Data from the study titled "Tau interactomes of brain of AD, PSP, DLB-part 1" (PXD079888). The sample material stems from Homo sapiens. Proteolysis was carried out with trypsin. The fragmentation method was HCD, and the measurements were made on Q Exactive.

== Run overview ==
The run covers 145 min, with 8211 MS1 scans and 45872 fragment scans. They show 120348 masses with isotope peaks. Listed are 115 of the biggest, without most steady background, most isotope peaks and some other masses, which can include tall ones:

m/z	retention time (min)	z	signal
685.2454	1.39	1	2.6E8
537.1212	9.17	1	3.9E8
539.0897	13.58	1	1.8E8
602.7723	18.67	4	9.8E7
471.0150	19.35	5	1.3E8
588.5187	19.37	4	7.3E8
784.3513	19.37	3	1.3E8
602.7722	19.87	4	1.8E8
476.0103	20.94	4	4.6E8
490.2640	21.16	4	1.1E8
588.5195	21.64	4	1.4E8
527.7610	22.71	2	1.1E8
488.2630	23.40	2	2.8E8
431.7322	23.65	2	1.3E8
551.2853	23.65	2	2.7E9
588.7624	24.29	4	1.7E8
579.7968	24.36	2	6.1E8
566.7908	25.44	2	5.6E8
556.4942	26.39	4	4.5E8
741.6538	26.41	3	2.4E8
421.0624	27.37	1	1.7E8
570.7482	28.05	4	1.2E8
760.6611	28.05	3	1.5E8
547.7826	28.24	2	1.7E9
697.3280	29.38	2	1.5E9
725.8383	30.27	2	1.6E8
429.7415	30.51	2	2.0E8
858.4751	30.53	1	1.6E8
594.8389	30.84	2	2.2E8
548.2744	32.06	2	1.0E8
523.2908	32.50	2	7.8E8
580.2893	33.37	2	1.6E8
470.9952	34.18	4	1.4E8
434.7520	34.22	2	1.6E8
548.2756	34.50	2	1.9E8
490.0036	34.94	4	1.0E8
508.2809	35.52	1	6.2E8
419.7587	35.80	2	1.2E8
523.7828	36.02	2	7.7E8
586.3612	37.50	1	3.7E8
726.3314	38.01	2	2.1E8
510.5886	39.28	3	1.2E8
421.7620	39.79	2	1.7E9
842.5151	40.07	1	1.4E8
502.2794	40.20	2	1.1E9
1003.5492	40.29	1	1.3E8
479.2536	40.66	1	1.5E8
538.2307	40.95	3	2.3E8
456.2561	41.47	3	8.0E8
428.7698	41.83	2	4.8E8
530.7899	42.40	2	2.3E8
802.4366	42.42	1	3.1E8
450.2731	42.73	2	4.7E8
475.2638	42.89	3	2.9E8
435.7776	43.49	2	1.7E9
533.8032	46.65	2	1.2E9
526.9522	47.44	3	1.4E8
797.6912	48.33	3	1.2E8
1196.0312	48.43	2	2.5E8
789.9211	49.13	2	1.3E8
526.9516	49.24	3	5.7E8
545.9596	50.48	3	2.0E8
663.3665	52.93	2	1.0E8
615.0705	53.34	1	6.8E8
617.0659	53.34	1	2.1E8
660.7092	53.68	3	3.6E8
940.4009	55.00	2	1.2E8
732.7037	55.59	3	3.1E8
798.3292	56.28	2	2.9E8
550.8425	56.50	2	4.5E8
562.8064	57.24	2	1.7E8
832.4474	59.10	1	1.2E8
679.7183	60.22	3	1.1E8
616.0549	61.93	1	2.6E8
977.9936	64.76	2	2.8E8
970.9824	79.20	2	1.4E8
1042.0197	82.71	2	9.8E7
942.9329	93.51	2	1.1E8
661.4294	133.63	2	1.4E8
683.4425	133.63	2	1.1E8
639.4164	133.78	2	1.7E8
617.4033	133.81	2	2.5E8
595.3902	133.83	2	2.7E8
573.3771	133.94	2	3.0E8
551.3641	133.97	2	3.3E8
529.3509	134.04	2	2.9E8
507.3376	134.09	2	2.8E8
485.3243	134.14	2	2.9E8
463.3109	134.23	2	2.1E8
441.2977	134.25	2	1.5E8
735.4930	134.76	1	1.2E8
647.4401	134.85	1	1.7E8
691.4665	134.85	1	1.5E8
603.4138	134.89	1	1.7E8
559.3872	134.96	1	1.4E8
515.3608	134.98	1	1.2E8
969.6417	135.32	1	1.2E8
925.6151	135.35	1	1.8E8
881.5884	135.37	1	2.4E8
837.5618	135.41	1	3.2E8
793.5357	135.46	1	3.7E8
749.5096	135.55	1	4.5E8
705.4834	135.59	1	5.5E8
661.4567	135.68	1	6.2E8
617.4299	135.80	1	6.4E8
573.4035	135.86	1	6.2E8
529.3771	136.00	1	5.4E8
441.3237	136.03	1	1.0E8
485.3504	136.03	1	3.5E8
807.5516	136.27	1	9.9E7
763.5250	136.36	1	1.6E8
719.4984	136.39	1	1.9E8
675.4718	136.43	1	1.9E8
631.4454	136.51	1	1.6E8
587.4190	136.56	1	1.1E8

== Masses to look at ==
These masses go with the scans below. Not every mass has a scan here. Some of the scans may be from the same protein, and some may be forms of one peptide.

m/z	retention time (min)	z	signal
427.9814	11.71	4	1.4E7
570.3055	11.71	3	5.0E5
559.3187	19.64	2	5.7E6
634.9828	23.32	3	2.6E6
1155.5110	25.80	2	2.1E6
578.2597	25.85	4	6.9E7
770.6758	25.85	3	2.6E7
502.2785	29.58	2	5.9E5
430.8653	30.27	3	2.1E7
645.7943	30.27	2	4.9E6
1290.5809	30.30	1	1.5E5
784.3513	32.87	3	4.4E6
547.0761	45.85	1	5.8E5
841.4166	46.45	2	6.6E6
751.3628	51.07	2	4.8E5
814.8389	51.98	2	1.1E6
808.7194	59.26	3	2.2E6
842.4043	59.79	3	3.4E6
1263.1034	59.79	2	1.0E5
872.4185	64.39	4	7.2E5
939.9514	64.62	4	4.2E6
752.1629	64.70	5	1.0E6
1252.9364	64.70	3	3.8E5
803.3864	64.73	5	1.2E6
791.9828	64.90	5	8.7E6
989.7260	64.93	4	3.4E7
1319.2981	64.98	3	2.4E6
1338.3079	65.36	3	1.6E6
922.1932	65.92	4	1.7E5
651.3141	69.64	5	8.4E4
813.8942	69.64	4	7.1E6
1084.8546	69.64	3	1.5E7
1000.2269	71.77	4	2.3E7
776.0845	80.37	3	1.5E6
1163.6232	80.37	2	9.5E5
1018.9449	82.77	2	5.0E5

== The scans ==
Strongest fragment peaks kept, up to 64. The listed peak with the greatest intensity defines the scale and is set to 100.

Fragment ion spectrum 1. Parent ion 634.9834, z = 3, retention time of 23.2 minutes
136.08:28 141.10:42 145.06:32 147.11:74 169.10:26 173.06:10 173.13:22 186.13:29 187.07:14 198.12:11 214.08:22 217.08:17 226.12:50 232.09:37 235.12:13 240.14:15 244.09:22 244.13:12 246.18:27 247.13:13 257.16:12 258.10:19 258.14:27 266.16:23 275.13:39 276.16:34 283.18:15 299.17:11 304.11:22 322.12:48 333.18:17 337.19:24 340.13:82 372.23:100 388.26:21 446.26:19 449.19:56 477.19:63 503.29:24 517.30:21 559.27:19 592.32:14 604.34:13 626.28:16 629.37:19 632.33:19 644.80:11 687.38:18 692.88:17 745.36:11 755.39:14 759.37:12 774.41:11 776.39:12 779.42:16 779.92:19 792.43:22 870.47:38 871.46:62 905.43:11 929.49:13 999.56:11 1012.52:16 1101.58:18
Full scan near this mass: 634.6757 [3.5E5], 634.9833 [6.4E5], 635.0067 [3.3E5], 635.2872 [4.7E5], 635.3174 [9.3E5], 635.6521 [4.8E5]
Hits: unassigned

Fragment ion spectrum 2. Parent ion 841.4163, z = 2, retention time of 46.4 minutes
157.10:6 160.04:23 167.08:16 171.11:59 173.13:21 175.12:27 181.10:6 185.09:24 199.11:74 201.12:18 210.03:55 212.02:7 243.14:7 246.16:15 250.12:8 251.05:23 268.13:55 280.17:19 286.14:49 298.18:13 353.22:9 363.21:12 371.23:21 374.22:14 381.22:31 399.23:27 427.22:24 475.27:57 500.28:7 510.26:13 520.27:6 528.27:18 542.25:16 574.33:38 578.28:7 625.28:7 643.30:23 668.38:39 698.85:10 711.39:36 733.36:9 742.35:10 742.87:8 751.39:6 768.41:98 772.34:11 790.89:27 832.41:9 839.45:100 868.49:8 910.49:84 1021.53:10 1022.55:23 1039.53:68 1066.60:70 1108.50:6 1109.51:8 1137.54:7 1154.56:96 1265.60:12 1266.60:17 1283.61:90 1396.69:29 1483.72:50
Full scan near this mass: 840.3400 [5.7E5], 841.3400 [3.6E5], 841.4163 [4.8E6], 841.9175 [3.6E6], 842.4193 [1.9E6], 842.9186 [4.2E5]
Hits:
- TPSLEDEAAGHVTQAR (prob. 0.99)
Labelled peaks: internal PS-CO at 157.10, internal PS-H2O at 167.08, a2+ at 171.11, internal SL-CO at 173.13, y1+ at 175.12, b2-H2O+ at 181.10, internal PS at 185.09, b2+ at 199.11, internal SL at 201.12, internal LE at 243.14, y2+ at 246.16, b3-H2O+ at 268.13, internal PSL-H2O at 280.17, b3+ at 286.14, internal PSL at 298.18, a4+ at 371.23, y3+ at 374.22, b4-H2O+ at 381.22, b4+ at 399.23, internal PSLE at 427.22, y4+ at 475.27, a5+ at 500.28, b5-H2O+ at 510.26, y10++ at 520.27, b5+ at 528.27, internal PSLED at 542.25, y5+ at 574.33, b6-H2O+ at 625.28, b6+ at 643.30, y13++ at 698.85, y6+ at 711.39, y14-H2O++ at 733.36, y7-NH3+ at 751.39, y7+ at 768.41, b7+ at 772.34, y15++ at 790.89, prec-H2O++ at 832.41, y8+ at 839.45, y9+ at 910.49, y10-H2O+ at 1021.53, y10+ at 1039.53, b11+ at 1108.50, b11+ M+1 at 1109.51, y11-NH3+ at 1137.54, y11+ at 1154.56, y12-H2O+ at 1265.60, y12-H2O+ M+1 at 1266.60, y12+ at 1283.61, y13+ at 1396.69, y14+ at 1483.72

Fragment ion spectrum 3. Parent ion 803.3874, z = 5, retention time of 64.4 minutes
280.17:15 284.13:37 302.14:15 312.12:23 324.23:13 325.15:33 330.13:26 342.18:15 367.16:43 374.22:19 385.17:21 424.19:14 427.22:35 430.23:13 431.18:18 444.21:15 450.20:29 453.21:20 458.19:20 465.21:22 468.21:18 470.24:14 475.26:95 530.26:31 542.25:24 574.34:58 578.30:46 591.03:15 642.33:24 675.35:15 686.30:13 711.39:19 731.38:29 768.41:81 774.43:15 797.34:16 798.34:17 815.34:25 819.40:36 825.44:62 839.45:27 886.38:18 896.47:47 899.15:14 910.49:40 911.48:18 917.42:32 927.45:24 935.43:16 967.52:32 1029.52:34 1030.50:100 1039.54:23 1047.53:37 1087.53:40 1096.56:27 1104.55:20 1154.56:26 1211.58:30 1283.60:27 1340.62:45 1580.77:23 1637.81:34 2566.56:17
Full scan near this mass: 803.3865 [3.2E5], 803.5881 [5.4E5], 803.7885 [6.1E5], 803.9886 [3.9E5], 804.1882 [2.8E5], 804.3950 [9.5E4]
Hits:
- QAAAQPHTEIPEGTTAEEAGIGDTPSLEDEAAGH(cam)VTQAR (prob. 0.25)
- QAAAQPHTEIPEGTTAEEAGIGDTPSLEDE(cam)AAGHVTQAR (prob. 0.05)
- none of these (prob. 0.70)
Labelled peaks, taking the likeliest candidate: internal PEG at 284.13, internal TAE at 302.14, internal AEE-H2O at 312.12, b4-NH3+ at 325.15, internal AEE at 330.13, b4+ at 342.18, y3+ at 374.22, internal PEGT at 385.17, internal PSLE at 427.22, internal TAEE at 431.18, b5-NH3+ at 453.21, internal PHTE at 465.21, b5+ at 470.24, y4+ at 475.26, internal PSLED at 542.25, y5+ at 574.34, internal PHTEI at 578.30, internal PHTEIP at 675.35, y6+ at 768.41, y15++ at 819.40, y7+ at 825.44, y8+ at 896.47, b9-NH3+ at 917.42, y17++ at 927.45, y9+ at 967.52, b10-H2O+ at 1029.52, b10-NH3+ at 1030.50, b10+ at 1047.53, y10+ at 1096.56, y11+ at 1211.58, y12+ at 1340.62, y15+ at 1637.81

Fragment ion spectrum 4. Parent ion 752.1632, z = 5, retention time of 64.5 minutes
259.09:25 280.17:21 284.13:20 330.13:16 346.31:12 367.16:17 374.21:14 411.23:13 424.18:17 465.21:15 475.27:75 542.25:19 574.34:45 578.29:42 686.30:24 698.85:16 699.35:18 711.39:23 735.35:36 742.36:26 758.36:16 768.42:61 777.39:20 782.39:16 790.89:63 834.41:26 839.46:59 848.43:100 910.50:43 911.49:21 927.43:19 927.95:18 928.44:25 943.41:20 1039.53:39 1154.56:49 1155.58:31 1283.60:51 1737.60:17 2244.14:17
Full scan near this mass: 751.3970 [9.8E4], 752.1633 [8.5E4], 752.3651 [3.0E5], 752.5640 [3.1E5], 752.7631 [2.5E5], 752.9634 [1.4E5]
Compared with scan 2, this peptide measures about 2074.96 Da heavier. The peaks in common include that scan's y7+, y8+, y9+, y10+, y11+, y12+, y13++ and y15++.
Hits:
- AAQPHTEIPEGTTAEEAGIGDTPSLEDEAAGHVTQAR (prob. 0.90)
Labelled peaks: internal EE at 259.09, internal PEG at 284.13, internal AEE at 330.13, y3+ at 374.21, y8-H2O++ at 411.23, internal PHTE at 465.21, y4+ at 475.27, y5+ at 574.34, y13++ at 698.85, y13++ M+1 at 699.35, y6+ at 711.39, b7+ at 735.35, y14++ at 742.36, b15-H2O++ at 758.36, y7+ at 768.42, y15-NH3++ at 782.39, y15++ at 790.89, y8+ at 839.46, b8+ at 848.43, y9+ at 910.50, y18++ at 927.43, y10+ at 1039.53, y11+ at 1154.56, y12+ at 1283.60

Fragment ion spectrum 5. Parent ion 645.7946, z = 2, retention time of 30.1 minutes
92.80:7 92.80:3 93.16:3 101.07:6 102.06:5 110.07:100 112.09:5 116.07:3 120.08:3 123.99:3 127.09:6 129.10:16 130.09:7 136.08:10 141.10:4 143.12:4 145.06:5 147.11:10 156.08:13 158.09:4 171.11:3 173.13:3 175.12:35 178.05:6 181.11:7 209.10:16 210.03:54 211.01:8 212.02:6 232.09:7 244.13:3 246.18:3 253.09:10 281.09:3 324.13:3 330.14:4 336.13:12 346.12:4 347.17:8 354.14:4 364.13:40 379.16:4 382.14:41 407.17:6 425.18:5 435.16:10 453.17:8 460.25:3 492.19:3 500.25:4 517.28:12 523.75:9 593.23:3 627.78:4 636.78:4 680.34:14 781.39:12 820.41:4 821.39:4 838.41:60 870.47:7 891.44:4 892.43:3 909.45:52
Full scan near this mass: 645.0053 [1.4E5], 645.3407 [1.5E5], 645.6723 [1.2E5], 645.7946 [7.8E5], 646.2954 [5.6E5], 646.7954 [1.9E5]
Hits:
- EDHAGTYGLGDR (prob. 0.99)
Labelled peaks: a1+ at 102.06, imm. H at 110.07, imm. R-NH3 at 112.09, imm. Y at 136.08, internal GL-CO at 143.12, y1-NH3+ at 158.09, internal GL at 171.11, y1+ at 175.12, internal HA-CO at 181.11, internal HA at 209.10, internal DH at 253.09, internal DHA at 324.13, y3-NH3+ at 330.14, y3+ at 347.17, a3+ at 354.14, b3-H2O+ at 364.13, internal GTYG at 379.16, b3+ at 382.14, a4+ at 425.18, b4-H2O+ at 435.16, b4+ at 453.17, y4+ at 460.25, b5-H2O+ at 492.19, y5-NH3+ at 500.25, y5+ at 517.28, y10++ at 523.75, b6-H2O+ at 593.23, prec-H2O++ at 636.78, y6+ at 680.34, y7+ at 781.39, y8-H2O+ at 820.41, y8-NH3+ at 821.39, y8+ at 838.41, y9-H2O+ at 891.44, y9-NH3+ at 892.43, y9+ at 909.45

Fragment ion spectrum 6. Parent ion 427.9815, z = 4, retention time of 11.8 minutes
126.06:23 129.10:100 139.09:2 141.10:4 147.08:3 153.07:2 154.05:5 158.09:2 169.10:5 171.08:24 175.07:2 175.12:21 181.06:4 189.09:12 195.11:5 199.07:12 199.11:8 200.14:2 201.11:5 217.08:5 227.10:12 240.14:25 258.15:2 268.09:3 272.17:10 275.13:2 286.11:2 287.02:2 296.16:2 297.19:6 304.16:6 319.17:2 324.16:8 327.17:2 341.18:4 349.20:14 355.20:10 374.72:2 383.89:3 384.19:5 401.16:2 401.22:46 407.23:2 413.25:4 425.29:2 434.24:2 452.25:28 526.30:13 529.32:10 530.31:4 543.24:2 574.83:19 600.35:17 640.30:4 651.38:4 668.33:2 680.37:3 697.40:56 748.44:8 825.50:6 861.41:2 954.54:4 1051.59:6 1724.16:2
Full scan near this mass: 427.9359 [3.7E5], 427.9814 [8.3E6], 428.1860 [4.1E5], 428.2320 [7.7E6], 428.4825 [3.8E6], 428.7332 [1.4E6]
Hits:
- ESSEKPPEKPAKPER (prob. 0.99)
Labelled peaks: internal PA-CO at 141.10, internal SS-CO at 147.08, y1-NH3+ at 158.09, internal PA at 169.10, internal SS at 175.07, y1+ at 175.12, a2+ at 189.09, internal PP at 195.11, b2-H2O+ at 199.07, internal PE-CO at 199.11, internal AK at 200.14, y3++ at 201.11, b2+ at 217.08, internal PE at 227.10, internal EK-H2O at 240.14, internal EK at 258.15, b3-H2O+ at 286.11, internal KPA at 297.19, y2+ at 304.16, internal PPE at 324.16, y6++ at 349.20, internal EKP at 355.20, y3-NH3+ at 384.19, y3+ at 401.22, y7++ at 413.25, internal KPAK at 425.29, internal EKPP at 452.25, y9++ at 526.30, y4+ at 529.32, y10++ at 574.83, y5+ at 600.35, b6-H2O+ at 640.30, y6-NH3+ at 680.37, y6+ at 697.40, y7+ at 825.50, y8+ at 954.54, y9+ at 1051.59

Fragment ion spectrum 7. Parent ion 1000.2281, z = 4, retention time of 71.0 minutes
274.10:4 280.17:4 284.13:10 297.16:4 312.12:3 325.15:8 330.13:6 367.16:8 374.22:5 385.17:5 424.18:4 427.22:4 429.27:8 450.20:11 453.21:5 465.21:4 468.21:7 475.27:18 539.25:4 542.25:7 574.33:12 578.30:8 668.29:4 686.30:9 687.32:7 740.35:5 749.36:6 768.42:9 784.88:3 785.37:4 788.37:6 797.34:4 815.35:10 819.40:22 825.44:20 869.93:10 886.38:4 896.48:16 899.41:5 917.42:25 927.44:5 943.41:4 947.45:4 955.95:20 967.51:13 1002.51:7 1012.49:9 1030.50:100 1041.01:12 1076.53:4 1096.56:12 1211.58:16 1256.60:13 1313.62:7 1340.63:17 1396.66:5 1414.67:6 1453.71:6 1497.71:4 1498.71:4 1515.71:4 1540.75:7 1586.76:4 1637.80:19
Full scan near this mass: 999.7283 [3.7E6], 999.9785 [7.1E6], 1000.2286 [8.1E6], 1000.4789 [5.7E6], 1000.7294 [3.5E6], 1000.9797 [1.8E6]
Hits: unassigned

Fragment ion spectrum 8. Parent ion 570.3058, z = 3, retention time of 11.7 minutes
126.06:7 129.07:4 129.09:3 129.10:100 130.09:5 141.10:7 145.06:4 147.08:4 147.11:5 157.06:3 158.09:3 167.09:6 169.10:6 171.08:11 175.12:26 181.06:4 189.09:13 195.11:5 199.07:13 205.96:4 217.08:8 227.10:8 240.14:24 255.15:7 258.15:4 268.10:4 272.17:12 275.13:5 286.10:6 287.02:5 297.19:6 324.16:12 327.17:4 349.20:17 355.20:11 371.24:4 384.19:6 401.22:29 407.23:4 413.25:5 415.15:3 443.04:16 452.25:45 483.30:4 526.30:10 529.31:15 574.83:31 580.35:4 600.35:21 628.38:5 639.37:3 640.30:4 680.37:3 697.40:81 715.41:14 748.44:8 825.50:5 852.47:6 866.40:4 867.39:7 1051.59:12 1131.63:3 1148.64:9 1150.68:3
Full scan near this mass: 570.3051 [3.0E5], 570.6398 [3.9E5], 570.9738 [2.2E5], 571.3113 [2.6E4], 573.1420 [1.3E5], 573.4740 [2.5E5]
The same neutral mass as scan 6, in a different charge state and at about the same time. Recurring here: that scan's y5+, y6+, y6++, y7+, y7++, y9+, y9++ and y10++.
Hits:
- ESSEKPPEKPAKPER (prob. 0.98)
Labelled peaks: internal PA-CO at 141.10, y1-NH3+ at 158.09, internal PA at 169.10, y1+ at 175.12, a2+ at 189.09, internal PP at 195.11, b2-H2O+ at 199.07, b2+ at 217.08, internal PE at 227.10, internal EK-H2O at 240.14, internal EK at 258.15, b3-H2O+ at 286.10, internal KPA at 297.19, internal PPE at 324.16, y6++ at 349.20, internal EKP at 355.20, y3-NH3+ at 384.19, y3+ at 401.22, y7++ at 413.25, b4-H2O+ at 415.15, internal EKPP at 452.25, y9++ at 526.30, y4+ at 529.31, y10++ at 574.83, y5+ at 600.35, b6-H2O+ at 640.30, y6-NH3+ at 680.37, y6+ at 697.40, y7+ at 825.50, b8-H2O+ at 866.40, y9+ at 1051.59, y10-NH3+ at 1131.63, y10+ at 1148.64

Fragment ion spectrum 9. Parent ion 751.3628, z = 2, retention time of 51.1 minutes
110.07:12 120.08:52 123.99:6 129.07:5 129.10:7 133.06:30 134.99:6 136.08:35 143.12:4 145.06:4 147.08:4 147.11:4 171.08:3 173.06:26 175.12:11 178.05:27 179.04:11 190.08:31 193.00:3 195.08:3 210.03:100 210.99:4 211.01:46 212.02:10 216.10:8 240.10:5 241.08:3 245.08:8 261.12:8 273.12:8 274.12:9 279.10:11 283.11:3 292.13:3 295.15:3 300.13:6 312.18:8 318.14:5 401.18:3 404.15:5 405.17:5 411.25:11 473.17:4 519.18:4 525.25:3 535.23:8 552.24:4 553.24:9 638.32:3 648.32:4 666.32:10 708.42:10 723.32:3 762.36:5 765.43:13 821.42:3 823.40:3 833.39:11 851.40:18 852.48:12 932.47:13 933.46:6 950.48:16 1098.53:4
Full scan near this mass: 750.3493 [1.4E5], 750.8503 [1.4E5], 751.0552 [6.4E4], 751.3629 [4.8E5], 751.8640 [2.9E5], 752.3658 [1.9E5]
Hits:
- EQASHLGGAVFSGAGN (prob. 0.99)
Labelled peaks: imm. H at 110.07, imm. F at 120.08, y1+ at 133.06, y2-NH3+ at 173.06, y2+ at 190.08, internal SGA at 216.10, b2-H2O+ at 240.10, b2-NH3+ at 241.08, y3+ at 261.12, internal SGAG at 273.12, internal FSG-H2O at 274.12, internal FSG at 292.13, y4-H2O+ at 300.13, y4+ at 318.14, y5+ at 405.17, a5+ at 525.25, b5-H2O+ at 535.23, y6+ at 552.24, b5+ at 553.24, a6+ at 638.32, b6-H2O+ at 648.32, b6+ at 666.32, b8-H2O+ at 762.36, a9+ at 823.40, b9-H2O+ at 833.39, b9+ at 851.40, b10-H2O+ at 932.47, b10+ at 950.48

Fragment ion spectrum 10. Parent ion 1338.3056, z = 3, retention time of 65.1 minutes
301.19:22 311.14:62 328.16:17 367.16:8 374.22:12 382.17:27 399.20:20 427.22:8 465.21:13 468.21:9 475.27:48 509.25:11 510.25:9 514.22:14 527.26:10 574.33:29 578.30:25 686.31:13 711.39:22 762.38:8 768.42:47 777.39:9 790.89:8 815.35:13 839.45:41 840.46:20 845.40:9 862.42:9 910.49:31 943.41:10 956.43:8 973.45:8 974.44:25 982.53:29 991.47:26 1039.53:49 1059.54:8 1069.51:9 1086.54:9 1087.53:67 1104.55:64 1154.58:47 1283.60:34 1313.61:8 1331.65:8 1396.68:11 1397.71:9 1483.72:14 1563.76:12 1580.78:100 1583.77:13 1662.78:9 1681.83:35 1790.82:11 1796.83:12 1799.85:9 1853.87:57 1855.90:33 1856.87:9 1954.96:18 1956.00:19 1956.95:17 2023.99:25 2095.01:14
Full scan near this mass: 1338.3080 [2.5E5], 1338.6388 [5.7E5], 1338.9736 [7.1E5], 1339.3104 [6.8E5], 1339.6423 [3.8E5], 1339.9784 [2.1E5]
Hits: none found

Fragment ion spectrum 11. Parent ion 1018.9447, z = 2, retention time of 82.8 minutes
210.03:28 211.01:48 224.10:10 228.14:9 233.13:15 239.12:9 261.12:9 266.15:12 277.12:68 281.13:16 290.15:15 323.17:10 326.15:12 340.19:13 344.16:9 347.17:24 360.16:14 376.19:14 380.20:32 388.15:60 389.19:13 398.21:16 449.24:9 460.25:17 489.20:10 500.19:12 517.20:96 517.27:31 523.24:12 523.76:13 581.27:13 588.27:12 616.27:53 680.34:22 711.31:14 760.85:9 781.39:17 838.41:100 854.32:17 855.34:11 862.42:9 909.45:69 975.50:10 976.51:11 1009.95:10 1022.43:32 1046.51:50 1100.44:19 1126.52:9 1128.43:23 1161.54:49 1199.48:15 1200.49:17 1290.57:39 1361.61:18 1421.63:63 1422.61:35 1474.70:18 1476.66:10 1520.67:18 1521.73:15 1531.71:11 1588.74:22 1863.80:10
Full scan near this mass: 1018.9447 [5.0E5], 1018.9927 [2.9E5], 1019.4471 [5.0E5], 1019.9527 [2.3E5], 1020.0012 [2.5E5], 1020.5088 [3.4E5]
Compared with scan 5, this peptide measures about 746.30 Da heavier. The peaks in common include scan 5's y3+, y4+, y5+, y6+, y7+, y8+, y9+ and y10++. Shifted by that mass: that scan's b3+ to 1128.43 (b9+ here), b4+ to 1199.48 (b10+ here).
Hits:
- (pyro)-QEFEVMEDHAGTYGLGDR (prob. 0.99)
Labelled peaks: internal GLG at 228.14, internal EF at 277.12, y2+ at 290.15, y3+ at 347.17, a3+ at 360.16, internal FEV at 376.19, b3+ at 388.15, y4+ at 460.25, a4+ at 489.20, b4+ at 517.20, y5+ at 517.27, y10++ at 523.76, y11++ at 581.27, a5+ at 588.27, b5+ at 616.27, y6+ at 680.34, y13++ at 711.31, y14++ at 760.85, y7+ at 781.39, y8+ at 838.41, y9+ at 909.45, prec-H2O++ at 1009.95, y10+ at 1046.51, a9+ at 1100.44, b9+ at 1128.43, y11+ at 1161.54, b10+ at 1199.48, b10+ M+1 at 1200.49, y12+ at 1290.57, y13+ at 1421.63, y14+ at 1520.67

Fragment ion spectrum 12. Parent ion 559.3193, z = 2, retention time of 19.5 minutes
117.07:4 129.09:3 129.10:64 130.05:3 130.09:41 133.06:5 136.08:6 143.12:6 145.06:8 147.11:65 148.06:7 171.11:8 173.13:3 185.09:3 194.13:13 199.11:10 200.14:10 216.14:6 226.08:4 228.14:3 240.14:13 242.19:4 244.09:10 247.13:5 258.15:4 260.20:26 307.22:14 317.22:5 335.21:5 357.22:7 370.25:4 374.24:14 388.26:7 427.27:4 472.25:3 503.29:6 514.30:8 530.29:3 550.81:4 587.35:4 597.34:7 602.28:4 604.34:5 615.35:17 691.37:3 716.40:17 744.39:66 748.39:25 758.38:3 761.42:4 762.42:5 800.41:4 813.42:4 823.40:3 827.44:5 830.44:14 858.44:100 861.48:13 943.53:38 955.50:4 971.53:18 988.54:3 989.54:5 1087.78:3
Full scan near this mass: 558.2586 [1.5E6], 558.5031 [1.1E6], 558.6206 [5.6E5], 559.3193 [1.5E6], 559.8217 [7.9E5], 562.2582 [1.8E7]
Hits:
- KQKETENLK (prob. 0.60)
- KQKETELNK (prob. 0.15)
- none of these (prob. 0.25)
Labelled peaks, taking the likeliest candidate: y1-H2O+ at 129.10, y1-NH3+ at 130.09, y1+ at 147.11, internal NL-CO at 200.14, internal EN-H2O at 226.08, internal NL at 228.14, b2-NH3+ at 240.14, y2-H2O+ at 242.19, internal EN at 244.09, internal KE at 258.15, y2+ at 260.20, y3-NH3+ at 357.22, y3+ at 374.24, y4+ at 503.29, b4+ at 514.30, prec-NH3++ at 550.81, a5+ at 587.35, b5-H2O+ at 597.34, y5+ at 604.34, b5+ at 615.35, a6+ at 716.40, b6+ at 744.39, a7+ at 830.44, b7+ at 858.44, y7+ at 861.48, a8+ at 943.53, b8+ at 971.53, y8+ at 989.54

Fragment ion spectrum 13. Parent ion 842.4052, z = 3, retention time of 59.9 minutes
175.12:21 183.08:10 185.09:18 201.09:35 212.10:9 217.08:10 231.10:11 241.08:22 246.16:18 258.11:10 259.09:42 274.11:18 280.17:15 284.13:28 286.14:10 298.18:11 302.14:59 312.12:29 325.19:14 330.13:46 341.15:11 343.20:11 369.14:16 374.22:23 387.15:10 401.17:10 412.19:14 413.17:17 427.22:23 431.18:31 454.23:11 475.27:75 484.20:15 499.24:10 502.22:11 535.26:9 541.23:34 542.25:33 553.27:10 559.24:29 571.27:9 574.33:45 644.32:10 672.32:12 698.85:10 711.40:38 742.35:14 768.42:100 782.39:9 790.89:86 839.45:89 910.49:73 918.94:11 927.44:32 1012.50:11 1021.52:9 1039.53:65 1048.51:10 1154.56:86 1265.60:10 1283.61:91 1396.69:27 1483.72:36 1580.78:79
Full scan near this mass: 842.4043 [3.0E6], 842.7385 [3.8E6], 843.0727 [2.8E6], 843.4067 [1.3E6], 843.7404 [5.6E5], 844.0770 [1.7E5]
Against scan 2, the neutral mass is about 843.38 Da heavier. Recurring here: that scan's y9+, y10+, y11+, y12+, y13+, y13++, y14+ and y15++.
Hits:
- TAEEAGIGDTPSLEDEAAGHVTQAR (prob. 0.99)
Labelled peaks: y1+ at 175.12, internal AE-H2O at 183.08, internal PS at 185.09, internal AE at 201.09, internal DT at 217.08, internal EE-CO at 231.10, internal EE-H2O at 241.08, y2+ at 246.16, internal EAG at 258.11, internal EE at 259.09, internal GDT at 274.11, internal PSL-H2O at 280.17, b3-H2O+ at 284.13, internal IGD at 286.14, internal PSL at 298.18, b3+ at 302.14, internal AEE-H2O at 312.12, internal AEE at 330.13, y3+ at 374.22, internal AEEA at 401.17, b4-H2O+ at 413.17, internal PSLE at 427.22, b4+ at 431.18, y4+ at 475.27, b5-H2O+ at 484.20, b5+ at 502.22, b6-H2O+ at 541.23, internal PSLED at 542.25, b6+ at 559.24, y5+ at 574.33, b7+ at 672.32, y13++ at 698.85, y6+ at 711.40, y7+ at 768.42, y15-NH3++ at 782.39, y15++ at 790.89, y8+ at 839.45, y9+ at 910.49, y18++ at 927.44, y20++ at 1012.50, y10-H2O+ at 1021.52, y10+ at 1039.53, y11+ at 1154.56, y12-H2O+ at 1265.60, y12+ at 1283.61, y13+ at 1396.69, y14+ at 1483.72, y15+ at 1580.78

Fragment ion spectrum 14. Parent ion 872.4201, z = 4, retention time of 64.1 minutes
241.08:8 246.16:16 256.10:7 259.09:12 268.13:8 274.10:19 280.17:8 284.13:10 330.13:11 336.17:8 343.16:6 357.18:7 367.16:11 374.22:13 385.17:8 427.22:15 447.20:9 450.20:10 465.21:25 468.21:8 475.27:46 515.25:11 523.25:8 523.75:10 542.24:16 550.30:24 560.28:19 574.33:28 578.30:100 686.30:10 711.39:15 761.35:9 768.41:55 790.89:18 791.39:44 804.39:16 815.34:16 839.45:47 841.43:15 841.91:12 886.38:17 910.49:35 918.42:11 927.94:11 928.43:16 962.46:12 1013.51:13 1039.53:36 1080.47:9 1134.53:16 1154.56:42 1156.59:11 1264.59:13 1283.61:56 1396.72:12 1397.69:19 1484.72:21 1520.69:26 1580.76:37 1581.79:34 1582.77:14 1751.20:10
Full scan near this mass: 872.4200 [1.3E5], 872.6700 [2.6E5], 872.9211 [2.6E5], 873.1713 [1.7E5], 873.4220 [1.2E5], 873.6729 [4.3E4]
Compared with scan 4, the neutral mass is about 270.13 Da lighter. Shared peaks include scan 4's y6+, y7+, y8+, y9+, y10+, y11+, y12+ and y15++. Moved by the same mass: scan 4's b7+ to 465.21 (b4+ here), b8+ to 578.30 (b5+ here).
Hits:
- PHTEIPEGTTAEEAGIGDTPSLEDEAAGHVTQAR (prob. 0.98)
Labelled peaks: internal EE-H2O at 241.08, y2+ at 246.16, internal GDT-H2O at 256.10, internal EE at 259.09, internal GDT at 274.10, internal PEG at 284.13, internal AEE at 330.13, b3+ at 336.17, internal GIGD at 343.16, y3+ at 374.22, internal PEGT at 385.17, internal PSLE at 427.22, b4-H2O+ at 447.20, b4+ at 465.21, y4+ at 475.27, b10-H2O++ at 523.25, b10-H2O++ M+1 at 523.75, a5+ at 550.30, b5-H2O+ at 560.28, y5+ at 574.33, b5+ at 578.30, y6+ at 711.39, y7+ at 768.41, y15++ at 790.89, b7+ at 804.39, y8+ at 839.45, y9+ at 910.49, y18-H2O++ at 918.42, b9+ at 962.46, y10+ at 1039.53, b11+ at 1134.53, y11+ at 1154.56, y12+ at 1283.61, b15+ at 1520.69, y15+ at 1580.76

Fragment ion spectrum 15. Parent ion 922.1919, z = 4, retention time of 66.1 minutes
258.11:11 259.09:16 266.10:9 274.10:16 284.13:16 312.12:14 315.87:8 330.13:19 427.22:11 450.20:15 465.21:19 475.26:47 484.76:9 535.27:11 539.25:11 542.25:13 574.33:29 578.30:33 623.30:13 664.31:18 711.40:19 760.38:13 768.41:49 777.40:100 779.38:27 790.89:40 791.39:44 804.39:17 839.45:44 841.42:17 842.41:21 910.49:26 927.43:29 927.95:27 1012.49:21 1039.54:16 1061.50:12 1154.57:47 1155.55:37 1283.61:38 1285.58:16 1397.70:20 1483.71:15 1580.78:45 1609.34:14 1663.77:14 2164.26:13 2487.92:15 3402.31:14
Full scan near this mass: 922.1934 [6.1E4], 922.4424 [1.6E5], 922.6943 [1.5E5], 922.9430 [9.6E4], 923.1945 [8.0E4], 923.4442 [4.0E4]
Relative to scan 4, the neutral mass is about 71.04 Da lighter. The peaks in common include that scan's y7+, y8+, y9+, y10+, y11+, y12+, y15++ and y18++. Shifted by that mass: that scan's b7+ to 664.31 (b6+ here), b8+ to 777.40 (b7+ here).
Hits:
- AQPHTEIPEGTTAEEAGIGDTPSLEDEAAGHVTQAR (prob. 0.99)
Labelled peaks: internal EAG at 258.11, internal EE at 259.09, internal GDT at 274.10, internal PEG at 284.13, internal AEE-H2O at 312.12, internal AEE at 330.13, internal PSLE at 427.22, internal PHTE at 465.21, y4+ at 475.26, b5+ at 535.27, internal PSLED at 542.25, y5+ at 574.33, internal PHTEI at 578.30, b12-NH3++ at 623.30, b6+ at 664.31, y6+ at 711.40, y7+ at 768.41, b7+ at 777.40, y15++ at 790.89, y8+ at 839.45, y16++ at 841.42, y25+++ at 842.41, y9+ at 910.49, y18++ at 927.43, y20++ at 1012.49, y10+ at 1039.54, y11+ at 1154.57, y12+ at 1283.61, y14+ at 1483.71, y15+ at 1580.78

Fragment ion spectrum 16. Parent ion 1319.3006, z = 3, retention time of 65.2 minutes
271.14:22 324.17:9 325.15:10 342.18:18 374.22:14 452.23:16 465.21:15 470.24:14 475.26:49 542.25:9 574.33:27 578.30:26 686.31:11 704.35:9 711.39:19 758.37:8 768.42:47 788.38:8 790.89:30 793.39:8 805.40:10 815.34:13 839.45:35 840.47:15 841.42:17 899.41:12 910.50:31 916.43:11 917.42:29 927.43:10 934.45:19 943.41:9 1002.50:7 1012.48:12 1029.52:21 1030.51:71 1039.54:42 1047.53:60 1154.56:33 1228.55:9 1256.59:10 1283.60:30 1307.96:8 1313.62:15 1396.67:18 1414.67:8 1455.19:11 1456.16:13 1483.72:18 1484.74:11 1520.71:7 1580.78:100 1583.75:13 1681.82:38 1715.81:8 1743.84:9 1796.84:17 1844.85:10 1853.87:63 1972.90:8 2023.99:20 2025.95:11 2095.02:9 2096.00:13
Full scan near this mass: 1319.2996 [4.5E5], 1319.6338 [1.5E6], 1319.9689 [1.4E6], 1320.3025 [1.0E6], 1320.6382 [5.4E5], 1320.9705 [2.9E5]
Relative to scan 4, this peptide measures about 199.10 Da heavier. Shared peaks include scan 4's y7+, y8+, y9+, y10+, y11+, y12+, y15++ and y18++. Shifted by that mass: scan 4's b7+ to 934.45 (b9+ here), b8+ to 1047.53 (b10+ here).
Hits:
- QAAAQPHTEIPEGTTAEEAGIGDTPSLEDEAAGHVTQAR (prob. 0.99)
Labelled peaks: b3+ at 271.14, b4-H2O+ at 324.17, b4-NH3+ at 325.15, b4+ at 342.18, y3+ at 374.22, b5-H2O+ at 452.23, internal PHTE at 465.21, b5+ at 470.24, y4+ at 475.26, internal PSLED at 542.25, y5+ at 574.33, internal PHTEI at 578.30, b7+ at 704.35, y6+ at 711.39, b15-NH3++ at 758.37, y7+ at 768.42, b8-NH3+ at 788.38, y15++ at 790.89, b16-H2O++ at 793.39, b8+ at 805.40, y8+ at 839.45, y16++ at 841.42, y9+ at 910.50, b9-H2O+ at 916.43, b9-NH3+ at 917.42, y18++ at 927.43, b9+ at 934.45, y20++ at 1012.48, b10-H2O+ at 1029.52, b10-NH3+ at 1030.51, y10+ at 1039.54, b10+ at 1047.53, y11+ at 1154.56, b12-NH3+ at 1256.59, y12+ at 1283.60, y26++ at 1313.62, y13+ at 1396.67, b14-NH3+ at 1414.67, y29++ at 1455.19, y14+ at 1483.72, y15+ at 1580.78, y16+ at 1681.82, b17-NH3+ at 1715.81, y34++ at 1743.84, y17+ at 1796.84, b18-NH3+ at 1844.85, y18+ at 1853.87, b20-NH3+ at 1972.90, y20+ at 2023.99, y21+ at 2095.02

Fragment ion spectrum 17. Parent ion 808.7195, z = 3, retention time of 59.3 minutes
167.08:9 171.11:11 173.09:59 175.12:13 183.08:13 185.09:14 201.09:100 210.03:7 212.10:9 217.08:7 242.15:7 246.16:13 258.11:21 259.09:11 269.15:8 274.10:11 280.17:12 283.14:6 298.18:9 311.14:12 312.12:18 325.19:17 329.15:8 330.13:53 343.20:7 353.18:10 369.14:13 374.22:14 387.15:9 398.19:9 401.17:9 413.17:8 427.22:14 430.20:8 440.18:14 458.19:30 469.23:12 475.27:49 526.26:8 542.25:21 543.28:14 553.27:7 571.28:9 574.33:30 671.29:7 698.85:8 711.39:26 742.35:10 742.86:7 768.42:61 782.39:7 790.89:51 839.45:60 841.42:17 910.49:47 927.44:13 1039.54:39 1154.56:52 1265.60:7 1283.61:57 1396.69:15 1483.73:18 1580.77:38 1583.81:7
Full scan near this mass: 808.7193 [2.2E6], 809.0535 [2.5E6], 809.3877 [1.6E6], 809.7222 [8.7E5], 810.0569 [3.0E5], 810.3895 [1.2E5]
Relative to scan 13, this peptide measures about 101.06 Da lighter. Recurring here: scan 13's y11+, y12+, y13+, y13++, y14+, y15+, y15++ and y18++. Moved by the same mass: that scan's b4+ to 330.13 (b3+ here), b5+ to 401.17 (b4+ here), b6+ to 458.19 (b5+ here).
Hits:
- AEEAGIGDTPSLEDEAAGHVTQAR (prob. 0.99)
Labelled peaks: internal PS-H2O at 167.08, internal GI at 171.11, a2+ at 173.09, y1+ at 175.12, b2-H2O+ at 183.08, internal PS at 185.09, b2+ at 201.09, internal DT at 217.08, internal AGI at 242.15, y2+ at 246.16, internal EAG at 258.11, internal GDT at 274.10, internal PSL-H2O at 280.17, internal PSL at 298.18, b3-H2O+ at 312.12, internal EAAG at 329.15, b3+ at 330.13, y3+ at 374.22, internal EEAG at 387.15, b4+ at 401.17, internal PSLE at 427.22, a5+ at 430.20, b5-H2O+ at 440.18, b5+ at 458.19, y4+ at 475.27, internal PSLED at 542.25, a6+ at 543.28, b6-H2O+ at 553.27, b6+ at 571.28, y5+ at 574.33, internal PSLEDE at 671.29, y13++ at 698.85, y6+ at 711.39, y7+ at 768.42, y15++ at 790.89, y8+ at 839.45, y16++ at 841.42, y9+ at 910.49, y18++ at 927.44, y10+ at 1039.54, y11+ at 1154.56, y12-H2O+ at 1265.60, y12+ at 1283.61, y13+ at 1396.69, y14+ at 1483.73, y15+ at 1580.77

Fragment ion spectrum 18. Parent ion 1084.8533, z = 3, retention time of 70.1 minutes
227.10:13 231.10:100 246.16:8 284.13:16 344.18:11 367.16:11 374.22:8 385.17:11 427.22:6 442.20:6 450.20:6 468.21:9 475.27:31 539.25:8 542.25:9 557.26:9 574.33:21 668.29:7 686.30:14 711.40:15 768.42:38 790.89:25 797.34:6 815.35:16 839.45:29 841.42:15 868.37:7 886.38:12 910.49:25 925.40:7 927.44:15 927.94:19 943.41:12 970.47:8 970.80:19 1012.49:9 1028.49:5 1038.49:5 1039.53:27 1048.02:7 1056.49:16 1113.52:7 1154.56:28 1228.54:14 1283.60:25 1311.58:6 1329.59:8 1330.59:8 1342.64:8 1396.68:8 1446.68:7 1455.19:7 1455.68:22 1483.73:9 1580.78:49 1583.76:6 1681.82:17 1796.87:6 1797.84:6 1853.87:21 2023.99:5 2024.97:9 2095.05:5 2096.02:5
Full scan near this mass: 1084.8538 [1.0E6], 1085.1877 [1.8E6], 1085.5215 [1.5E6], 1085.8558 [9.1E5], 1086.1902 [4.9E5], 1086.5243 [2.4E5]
Relative to scan 14, the neutral mass is about 234.11 Da lighter. The peaks in common include that scan's y7+, y8+, y9+, y10+, y11+, y12+, y15+ and y15++. Shifted by that mass: that scan's b4+ to 231.10 (b2+ here), b5+ to 344.18 (b3+ here).
Hits:
- TEIPEGTTAEEAGIGDTPSLEDEAAGHVTQAR (prob. 0.99)
Labelled peaks: internal PE at 227.10, b2+ at 231.10, y2+ at 246.16, internal PEG at 284.13, b3+ at 344.18, y3+ at 374.22, internal PEGT at 385.17, internal PSLE at 427.22, y4+ at 475.27, internal PSLED at 542.25, internal PEGTTA at 557.26, y5+ at 574.33, y6+ at 711.40, y7+ at 768.42, y15++ at 790.89, y8+ at 839.45, y16++ at 841.42, y9+ at 910.49, y18++ at 927.44, y18++ M+1 at 927.94, y20++ at 1012.49, y10+ at 1039.53, y21++ at 1048.02, y11+ at 1154.56, y12+ at 1283.60, y13+ at 1396.68, y29-NH3++ at 1446.68, y29++ at 1455.19, y29++ M+1 at 1455.68, y14+ at 1483.73, y15+ at 1580.78, y16+ at 1681.82, y18+ at 1853.87, y20+ at 2023.99, y20+ M+1 at 2024.97

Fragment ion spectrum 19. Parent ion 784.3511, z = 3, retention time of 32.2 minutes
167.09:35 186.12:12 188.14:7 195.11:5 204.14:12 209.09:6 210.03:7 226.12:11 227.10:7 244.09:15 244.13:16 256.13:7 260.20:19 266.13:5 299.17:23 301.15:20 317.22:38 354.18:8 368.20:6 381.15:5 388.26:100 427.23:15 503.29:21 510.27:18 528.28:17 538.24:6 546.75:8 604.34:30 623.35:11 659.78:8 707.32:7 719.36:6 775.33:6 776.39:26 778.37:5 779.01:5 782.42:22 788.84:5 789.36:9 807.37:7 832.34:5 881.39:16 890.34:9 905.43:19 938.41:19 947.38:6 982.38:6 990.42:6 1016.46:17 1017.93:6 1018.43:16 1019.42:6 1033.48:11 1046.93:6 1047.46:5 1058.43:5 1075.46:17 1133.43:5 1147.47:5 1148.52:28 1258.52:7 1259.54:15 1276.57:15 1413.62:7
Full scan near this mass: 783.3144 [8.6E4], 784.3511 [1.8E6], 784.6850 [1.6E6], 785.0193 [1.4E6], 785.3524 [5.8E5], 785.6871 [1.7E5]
Hits:
- (cam)-KDQGGYTMHQDQEGDTDAGLK (prob. 0.55)
- K(cam)DQGGYTMHQDQEGDTDAGLK (prob. 0.05)
- none of these (prob. 0.40)
Labelled peaks, taking the likeliest candidate: b1+ at 186.12, internal DQ at 244.09, y2+ at 260.20, internal HQ at 266.13, b2+ at 301.15, y3+ at 317.22, internal HQD at 381.15, y4+ at 388.26, y5+ at 503.29, b9++ at 538.24, y6+ at 604.34, b11++ at 659.78, y13++ at 707.32, y7+ at 719.36, y8+ at 776.39, b7-H2O+ at 789.36, b7+ at 807.37, y9+ at 905.43, b8+ at 938.41, b17++ at 982.38, y10-NH3+ at 1016.46, b18++ at 1017.93, y10+ at 1033.48, b9-NH3+ at 1058.43, b9+ at 1075.46, y11+ at 1148.52, y12-NH3+ at 1259.54, y12+ at 1276.57, y13+ at 1413.62

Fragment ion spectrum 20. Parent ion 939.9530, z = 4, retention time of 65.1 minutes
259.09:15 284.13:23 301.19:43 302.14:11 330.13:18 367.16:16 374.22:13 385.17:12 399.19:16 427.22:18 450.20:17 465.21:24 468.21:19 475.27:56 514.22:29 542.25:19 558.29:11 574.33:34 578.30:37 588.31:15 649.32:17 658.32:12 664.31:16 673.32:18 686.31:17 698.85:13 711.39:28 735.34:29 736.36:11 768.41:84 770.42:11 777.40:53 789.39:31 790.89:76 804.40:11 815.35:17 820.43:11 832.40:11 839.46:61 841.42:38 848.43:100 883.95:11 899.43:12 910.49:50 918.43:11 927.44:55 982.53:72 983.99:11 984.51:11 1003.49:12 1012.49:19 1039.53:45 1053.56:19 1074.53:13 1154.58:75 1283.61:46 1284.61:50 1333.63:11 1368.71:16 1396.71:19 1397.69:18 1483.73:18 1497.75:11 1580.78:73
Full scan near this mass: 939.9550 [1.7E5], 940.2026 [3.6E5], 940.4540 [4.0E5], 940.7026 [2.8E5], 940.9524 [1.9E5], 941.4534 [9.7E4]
Same neutral mass as scan 4, in a different charge state. The peaks in common include that scan's y7+, y8+, y9+, y10+, y12+, y13++, y15++ and y18++.
Hits:
- AAQPHTEIPEGTTAEEAGIGDTPSLEDEAAGHVTQAR (prob. 0.99)
Labelled peaks: internal EE at 259.09, internal PEG at 284.13, internal TAE at 302.14, internal AEE at 330.13, y3+ at 374.22, internal PEGT at 385.17, internal PSLE at 427.22, internal PHTE at 465.21, y4+ at 475.27, internal PSLED at 542.25, y5+ at 574.33, internal PHTEI at 578.30, b13-H2O++ at 658.32, y13++ at 698.85, y6+ at 711.39, b7+ at 735.34, y7+ at 768.41, y15++ at 790.89, y16-H2O++ at 832.40, y8+ at 839.46, y16++ at 841.42, b8+ at 848.43, y9+ at 910.49, y18-H2O++ at 918.43, y18++ at 927.44, y19++ at 983.99, y20-H2O++ at 1003.49, y20++ at 1012.49, y10+ at 1039.53, b10+ at 1074.53, y12+ at 1283.61, y12+ M+1 at 1284.61, b13+ at 1333.63, y14+ at 1483.73, y15+ at 1580.78

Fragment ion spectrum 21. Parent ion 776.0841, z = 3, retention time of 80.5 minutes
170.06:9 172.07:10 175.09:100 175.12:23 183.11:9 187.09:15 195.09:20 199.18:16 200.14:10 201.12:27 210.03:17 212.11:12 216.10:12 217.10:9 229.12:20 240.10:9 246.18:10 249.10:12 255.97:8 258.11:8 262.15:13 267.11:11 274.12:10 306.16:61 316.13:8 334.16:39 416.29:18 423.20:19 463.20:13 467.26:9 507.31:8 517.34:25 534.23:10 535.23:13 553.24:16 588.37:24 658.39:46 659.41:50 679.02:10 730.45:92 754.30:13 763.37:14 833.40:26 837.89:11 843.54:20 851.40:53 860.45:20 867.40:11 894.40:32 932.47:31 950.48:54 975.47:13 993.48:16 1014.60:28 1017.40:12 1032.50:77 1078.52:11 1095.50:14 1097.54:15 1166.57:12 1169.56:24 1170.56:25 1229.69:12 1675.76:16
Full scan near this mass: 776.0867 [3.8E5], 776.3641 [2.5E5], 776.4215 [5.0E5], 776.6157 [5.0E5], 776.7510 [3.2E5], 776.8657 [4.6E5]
Relative to scan 9, this peptide measures about 824.52 Da heavier. The peaks in common include that scan's b5+, b9+ and b10+. Shifted by that mass: that scan's y2+ to 1014.60 (y11+ here), y5+ to 1229.69 (y14+ here).
Hits:
- EQASHLGGAVFSGAGNIAAATGLVK (prob. 0.99)
Labelled peaks: internal GN at 172.07, b2-H2O+ at 240.10, y2+ at 246.18, b2+ at 258.11, y4+ at 416.29, y5+ at 517.34, b5-H2O+ at 535.23, b5+ at 553.24, y6+ at 588.37, y7+ at 659.41, y8+ at 730.45, b9-H2O+ at 833.40, y9+ at 843.54, b9+ at 851.40, b10-H2O+ at 932.47, b10+ at 950.48, b22-H2O++ at 975.47, y11+ at 1014.60, b23-NH3++ at 1032.50, b11+ at 1097.54, b12-H2O+ at 1166.57, y14+ at 1229.69

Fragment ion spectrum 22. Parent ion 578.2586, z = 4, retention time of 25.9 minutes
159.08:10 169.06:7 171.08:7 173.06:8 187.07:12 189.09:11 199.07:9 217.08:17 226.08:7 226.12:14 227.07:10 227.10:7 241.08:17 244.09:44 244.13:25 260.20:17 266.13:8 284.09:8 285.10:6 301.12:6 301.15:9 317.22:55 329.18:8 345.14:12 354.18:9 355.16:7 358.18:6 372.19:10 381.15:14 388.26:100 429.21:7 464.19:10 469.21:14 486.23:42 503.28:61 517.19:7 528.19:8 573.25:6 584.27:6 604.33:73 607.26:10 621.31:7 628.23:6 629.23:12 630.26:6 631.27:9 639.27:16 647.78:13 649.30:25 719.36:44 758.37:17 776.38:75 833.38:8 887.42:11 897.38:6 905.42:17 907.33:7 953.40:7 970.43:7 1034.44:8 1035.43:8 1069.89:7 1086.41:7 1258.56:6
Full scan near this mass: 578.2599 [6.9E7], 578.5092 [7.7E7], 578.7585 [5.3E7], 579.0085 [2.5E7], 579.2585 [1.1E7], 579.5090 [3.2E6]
Hits:
- KDQGGYTM(ox)HQDQEGDTDAGLK (prob. 0.98)
Labelled peaks: internal EG-CO at 159.08, internal EG-H2O at 169.06, internal GD at 173.06, internal EG at 187.07, internal DT-CO at 189.09, internal DT-H2O at 199.07, internal DT at 217.08, b2-H2O+ at 226.12, b2-NH3+ at 227.10, internal DQ at 244.09, b2+ at 244.13, y2+ at 260.20, internal HQ at 266.13, internal M(ox)H at 285.10, internal DQG at 301.12, y3+ at 317.22, internal TDAG at 345.14, b3-H2O+ at 354.18, b3-NH3+ at 355.16, b3+ at 372.19, internal HQD at 381.15, y4+ at 388.26, b4+ at 429.21, b5-NH3+ at 469.21, b5+ at 486.23, y5+ at 503.28, internal M(ox)HQD at 528.19, y6+ at 604.33, b11-H2O++ at 630.26, b11++ at 639.27, b6+ at 649.30, y7+ at 719.36, y8-H2O+ at 758.37, y8+ at 776.38, b8-CH4SO+ at 833.38, y9-H2O+ at 887.42, b8+ at 897.38, y9+ at 905.42, b9+ at 1034.44, b9+ M+1 at 1035.43, y12-H2O+ at 1258.56

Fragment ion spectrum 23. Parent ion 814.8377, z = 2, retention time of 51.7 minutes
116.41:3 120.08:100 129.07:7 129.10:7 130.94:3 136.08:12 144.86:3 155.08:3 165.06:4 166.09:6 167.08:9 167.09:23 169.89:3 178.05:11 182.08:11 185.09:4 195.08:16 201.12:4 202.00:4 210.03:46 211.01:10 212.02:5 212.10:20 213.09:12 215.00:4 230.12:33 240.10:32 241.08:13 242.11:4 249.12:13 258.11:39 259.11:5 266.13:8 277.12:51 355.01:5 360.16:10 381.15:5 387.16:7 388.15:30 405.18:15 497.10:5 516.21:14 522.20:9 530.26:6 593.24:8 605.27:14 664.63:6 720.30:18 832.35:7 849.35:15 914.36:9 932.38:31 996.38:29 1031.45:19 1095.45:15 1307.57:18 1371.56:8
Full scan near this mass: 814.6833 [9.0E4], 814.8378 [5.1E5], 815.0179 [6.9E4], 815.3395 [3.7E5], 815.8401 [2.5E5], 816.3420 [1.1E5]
Hits:
- QEFEVM(ox)EDHAGTYG (prob. 0.99)
Labelled peaks: imm. F at 120.08, internal AG at 129.07, imm. Y at 136.08, a2+ at 230.12, b2-H2O+ at 240.10, b2-NH3+ at 241.08, internal EF-CO at 249.12, b2+ at 258.11, internal EF-H2O at 259.11, internal HAG at 266.13, internal EF at 277.12, internal DHAG at 381.15, b3-H2O+ at 387.16, b3-NH3+ at 388.15, b3+ at 405.18, b4-H2O+ at 516.21, y6+ at 605.27, y7+ at 720.30, y8+ at 849.35, y9-CH4SO+ at 932.38, y9+ at 996.38, y10-CH4SO+ at 1031.45, y10+ at 1095.45, y12-CH4SO+ at 1307.57, y12+ at 1371.56

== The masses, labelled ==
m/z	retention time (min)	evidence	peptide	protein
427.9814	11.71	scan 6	ESSEKPPEKPAKPER	MAP1A
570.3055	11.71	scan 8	ESSEKPPEKPAKPER	MAP1A
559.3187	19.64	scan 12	KQKETENLK (uncertain)	-
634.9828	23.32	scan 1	no label	-
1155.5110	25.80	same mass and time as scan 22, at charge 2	KDQGGYTM(ox)HQDQEGDTDAGLK	MAPT
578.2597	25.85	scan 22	KDQGGYTM(ox)HQDQEGDTDAGLK	MAPT
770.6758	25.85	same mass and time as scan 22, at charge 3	KDQGGYTM(ox)HQDQEGDTDAGLK	MAPT
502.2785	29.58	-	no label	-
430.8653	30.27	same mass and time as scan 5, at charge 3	EDHAGTYGLGDR	MAPT
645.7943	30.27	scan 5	EDHAGTYGLGDR	MAPT
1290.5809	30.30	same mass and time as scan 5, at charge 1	EDHAGTYGLGDR	MAPT
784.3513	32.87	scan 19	(cam)-KDQGGYTMHQDQEGDTDAGLK (uncertain)	MAPT, if the peptide is right
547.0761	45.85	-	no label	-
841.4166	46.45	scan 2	TPSLEDEAAGHVTQAR	a variant or close relative of MAPT
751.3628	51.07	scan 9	EQASHLGGAVFSGAGN	SNCB
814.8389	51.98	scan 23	QEFEVM(ox)EDHAGTYG	MAPT
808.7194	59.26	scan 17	AEEAGIGDTPSLEDEAAGHVTQAR	a variant or close relative of MAPT
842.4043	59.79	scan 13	TAEEAGIGDTPSLEDEAAGHVTQAR	a variant or close relative of MAPT
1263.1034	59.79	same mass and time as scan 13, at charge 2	TAEEAGIGDTPSLEDEAAGHVTQAR	a variant or close relative of MAPT
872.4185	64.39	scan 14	PHTEIPEGTTAEEAGIGDTPSLEDEAAGHVTQAR	a variant or close relative of MAPT
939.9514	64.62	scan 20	AAQPHTEIPEGTTAEEAGIGDTPSLEDEAAGHVTQAR	a variant or close relative of MAPT
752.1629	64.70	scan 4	AAQPHTEIPEGTTAEEAGIGDTPSLEDEAAGHVTQAR	a variant or close relative of MAPT
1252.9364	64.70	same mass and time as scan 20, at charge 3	AAQPHTEIPEGTTAEEAGIGDTPSLEDEAAGHVTQAR	a variant or close relative of MAPT
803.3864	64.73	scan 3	QAAAQPHTEIPEGTTAEEAGIGDTPSLEDEAAGH(cam)VTQAR (only a guess)	a variant or close relative of MAPT, if the peptide is right
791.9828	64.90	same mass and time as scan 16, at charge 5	QAAAQPHTEIPEGTTAEEAGIGDTPSLEDEAAGHVTQAR	a variant or close relative of MAPT
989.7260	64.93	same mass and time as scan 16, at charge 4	QAAAQPHTEIPEGTTAEEAGIGDTPSLEDEAAGHVTQAR	a variant or close relative of MAPT
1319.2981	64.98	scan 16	QAAAQPHTEIPEGTTAEEAGIGDTPSLEDEAAGHVTQAR	a variant or close relative of MAPT
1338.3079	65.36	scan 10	no label	-
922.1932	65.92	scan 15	AQPHTEIPEGTTAEEAGIGDTPSLEDEAAGHVTQAR	a variant or close relative of MAPT
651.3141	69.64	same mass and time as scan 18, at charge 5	TEIPEGTTAEEAGIGDTPSLEDEAAGHVTQAR	a variant or close relative of MAPT
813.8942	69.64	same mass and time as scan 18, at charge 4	TEIPEGTTAEEAGIGDTPSLEDEAAGHVTQAR	a variant or close relative of MAPT
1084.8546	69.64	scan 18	TEIPEGTTAEEAGIGDTPSLEDEAAGHVTQAR	a variant or close relative of MAPT
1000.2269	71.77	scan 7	no label	-
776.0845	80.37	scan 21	EQASHLGGAVFSGAGNIAAATGLVK	SNCB
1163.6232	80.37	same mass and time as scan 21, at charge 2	EQASHLGGAVFSGAGNIAAATGLVK	SNCB
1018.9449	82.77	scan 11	(pyro)-QEFEVMEDHAGTYGLGDR	MAPT

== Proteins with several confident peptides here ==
- Scans 2, 4, 5, 11, 13, 14, 15, 16, 17, 18, 20, 22 and 23: 12 peptides of Microtubule-associated protein tau (MAPT, P10636) or of its close relatives. Scans 3 and 19 may belong here too.
- Scans 9 and 21: 2 peptides of Beta-synuclein (SNCB, Q16143). These scans cover residues 61-85 of its 134 residues.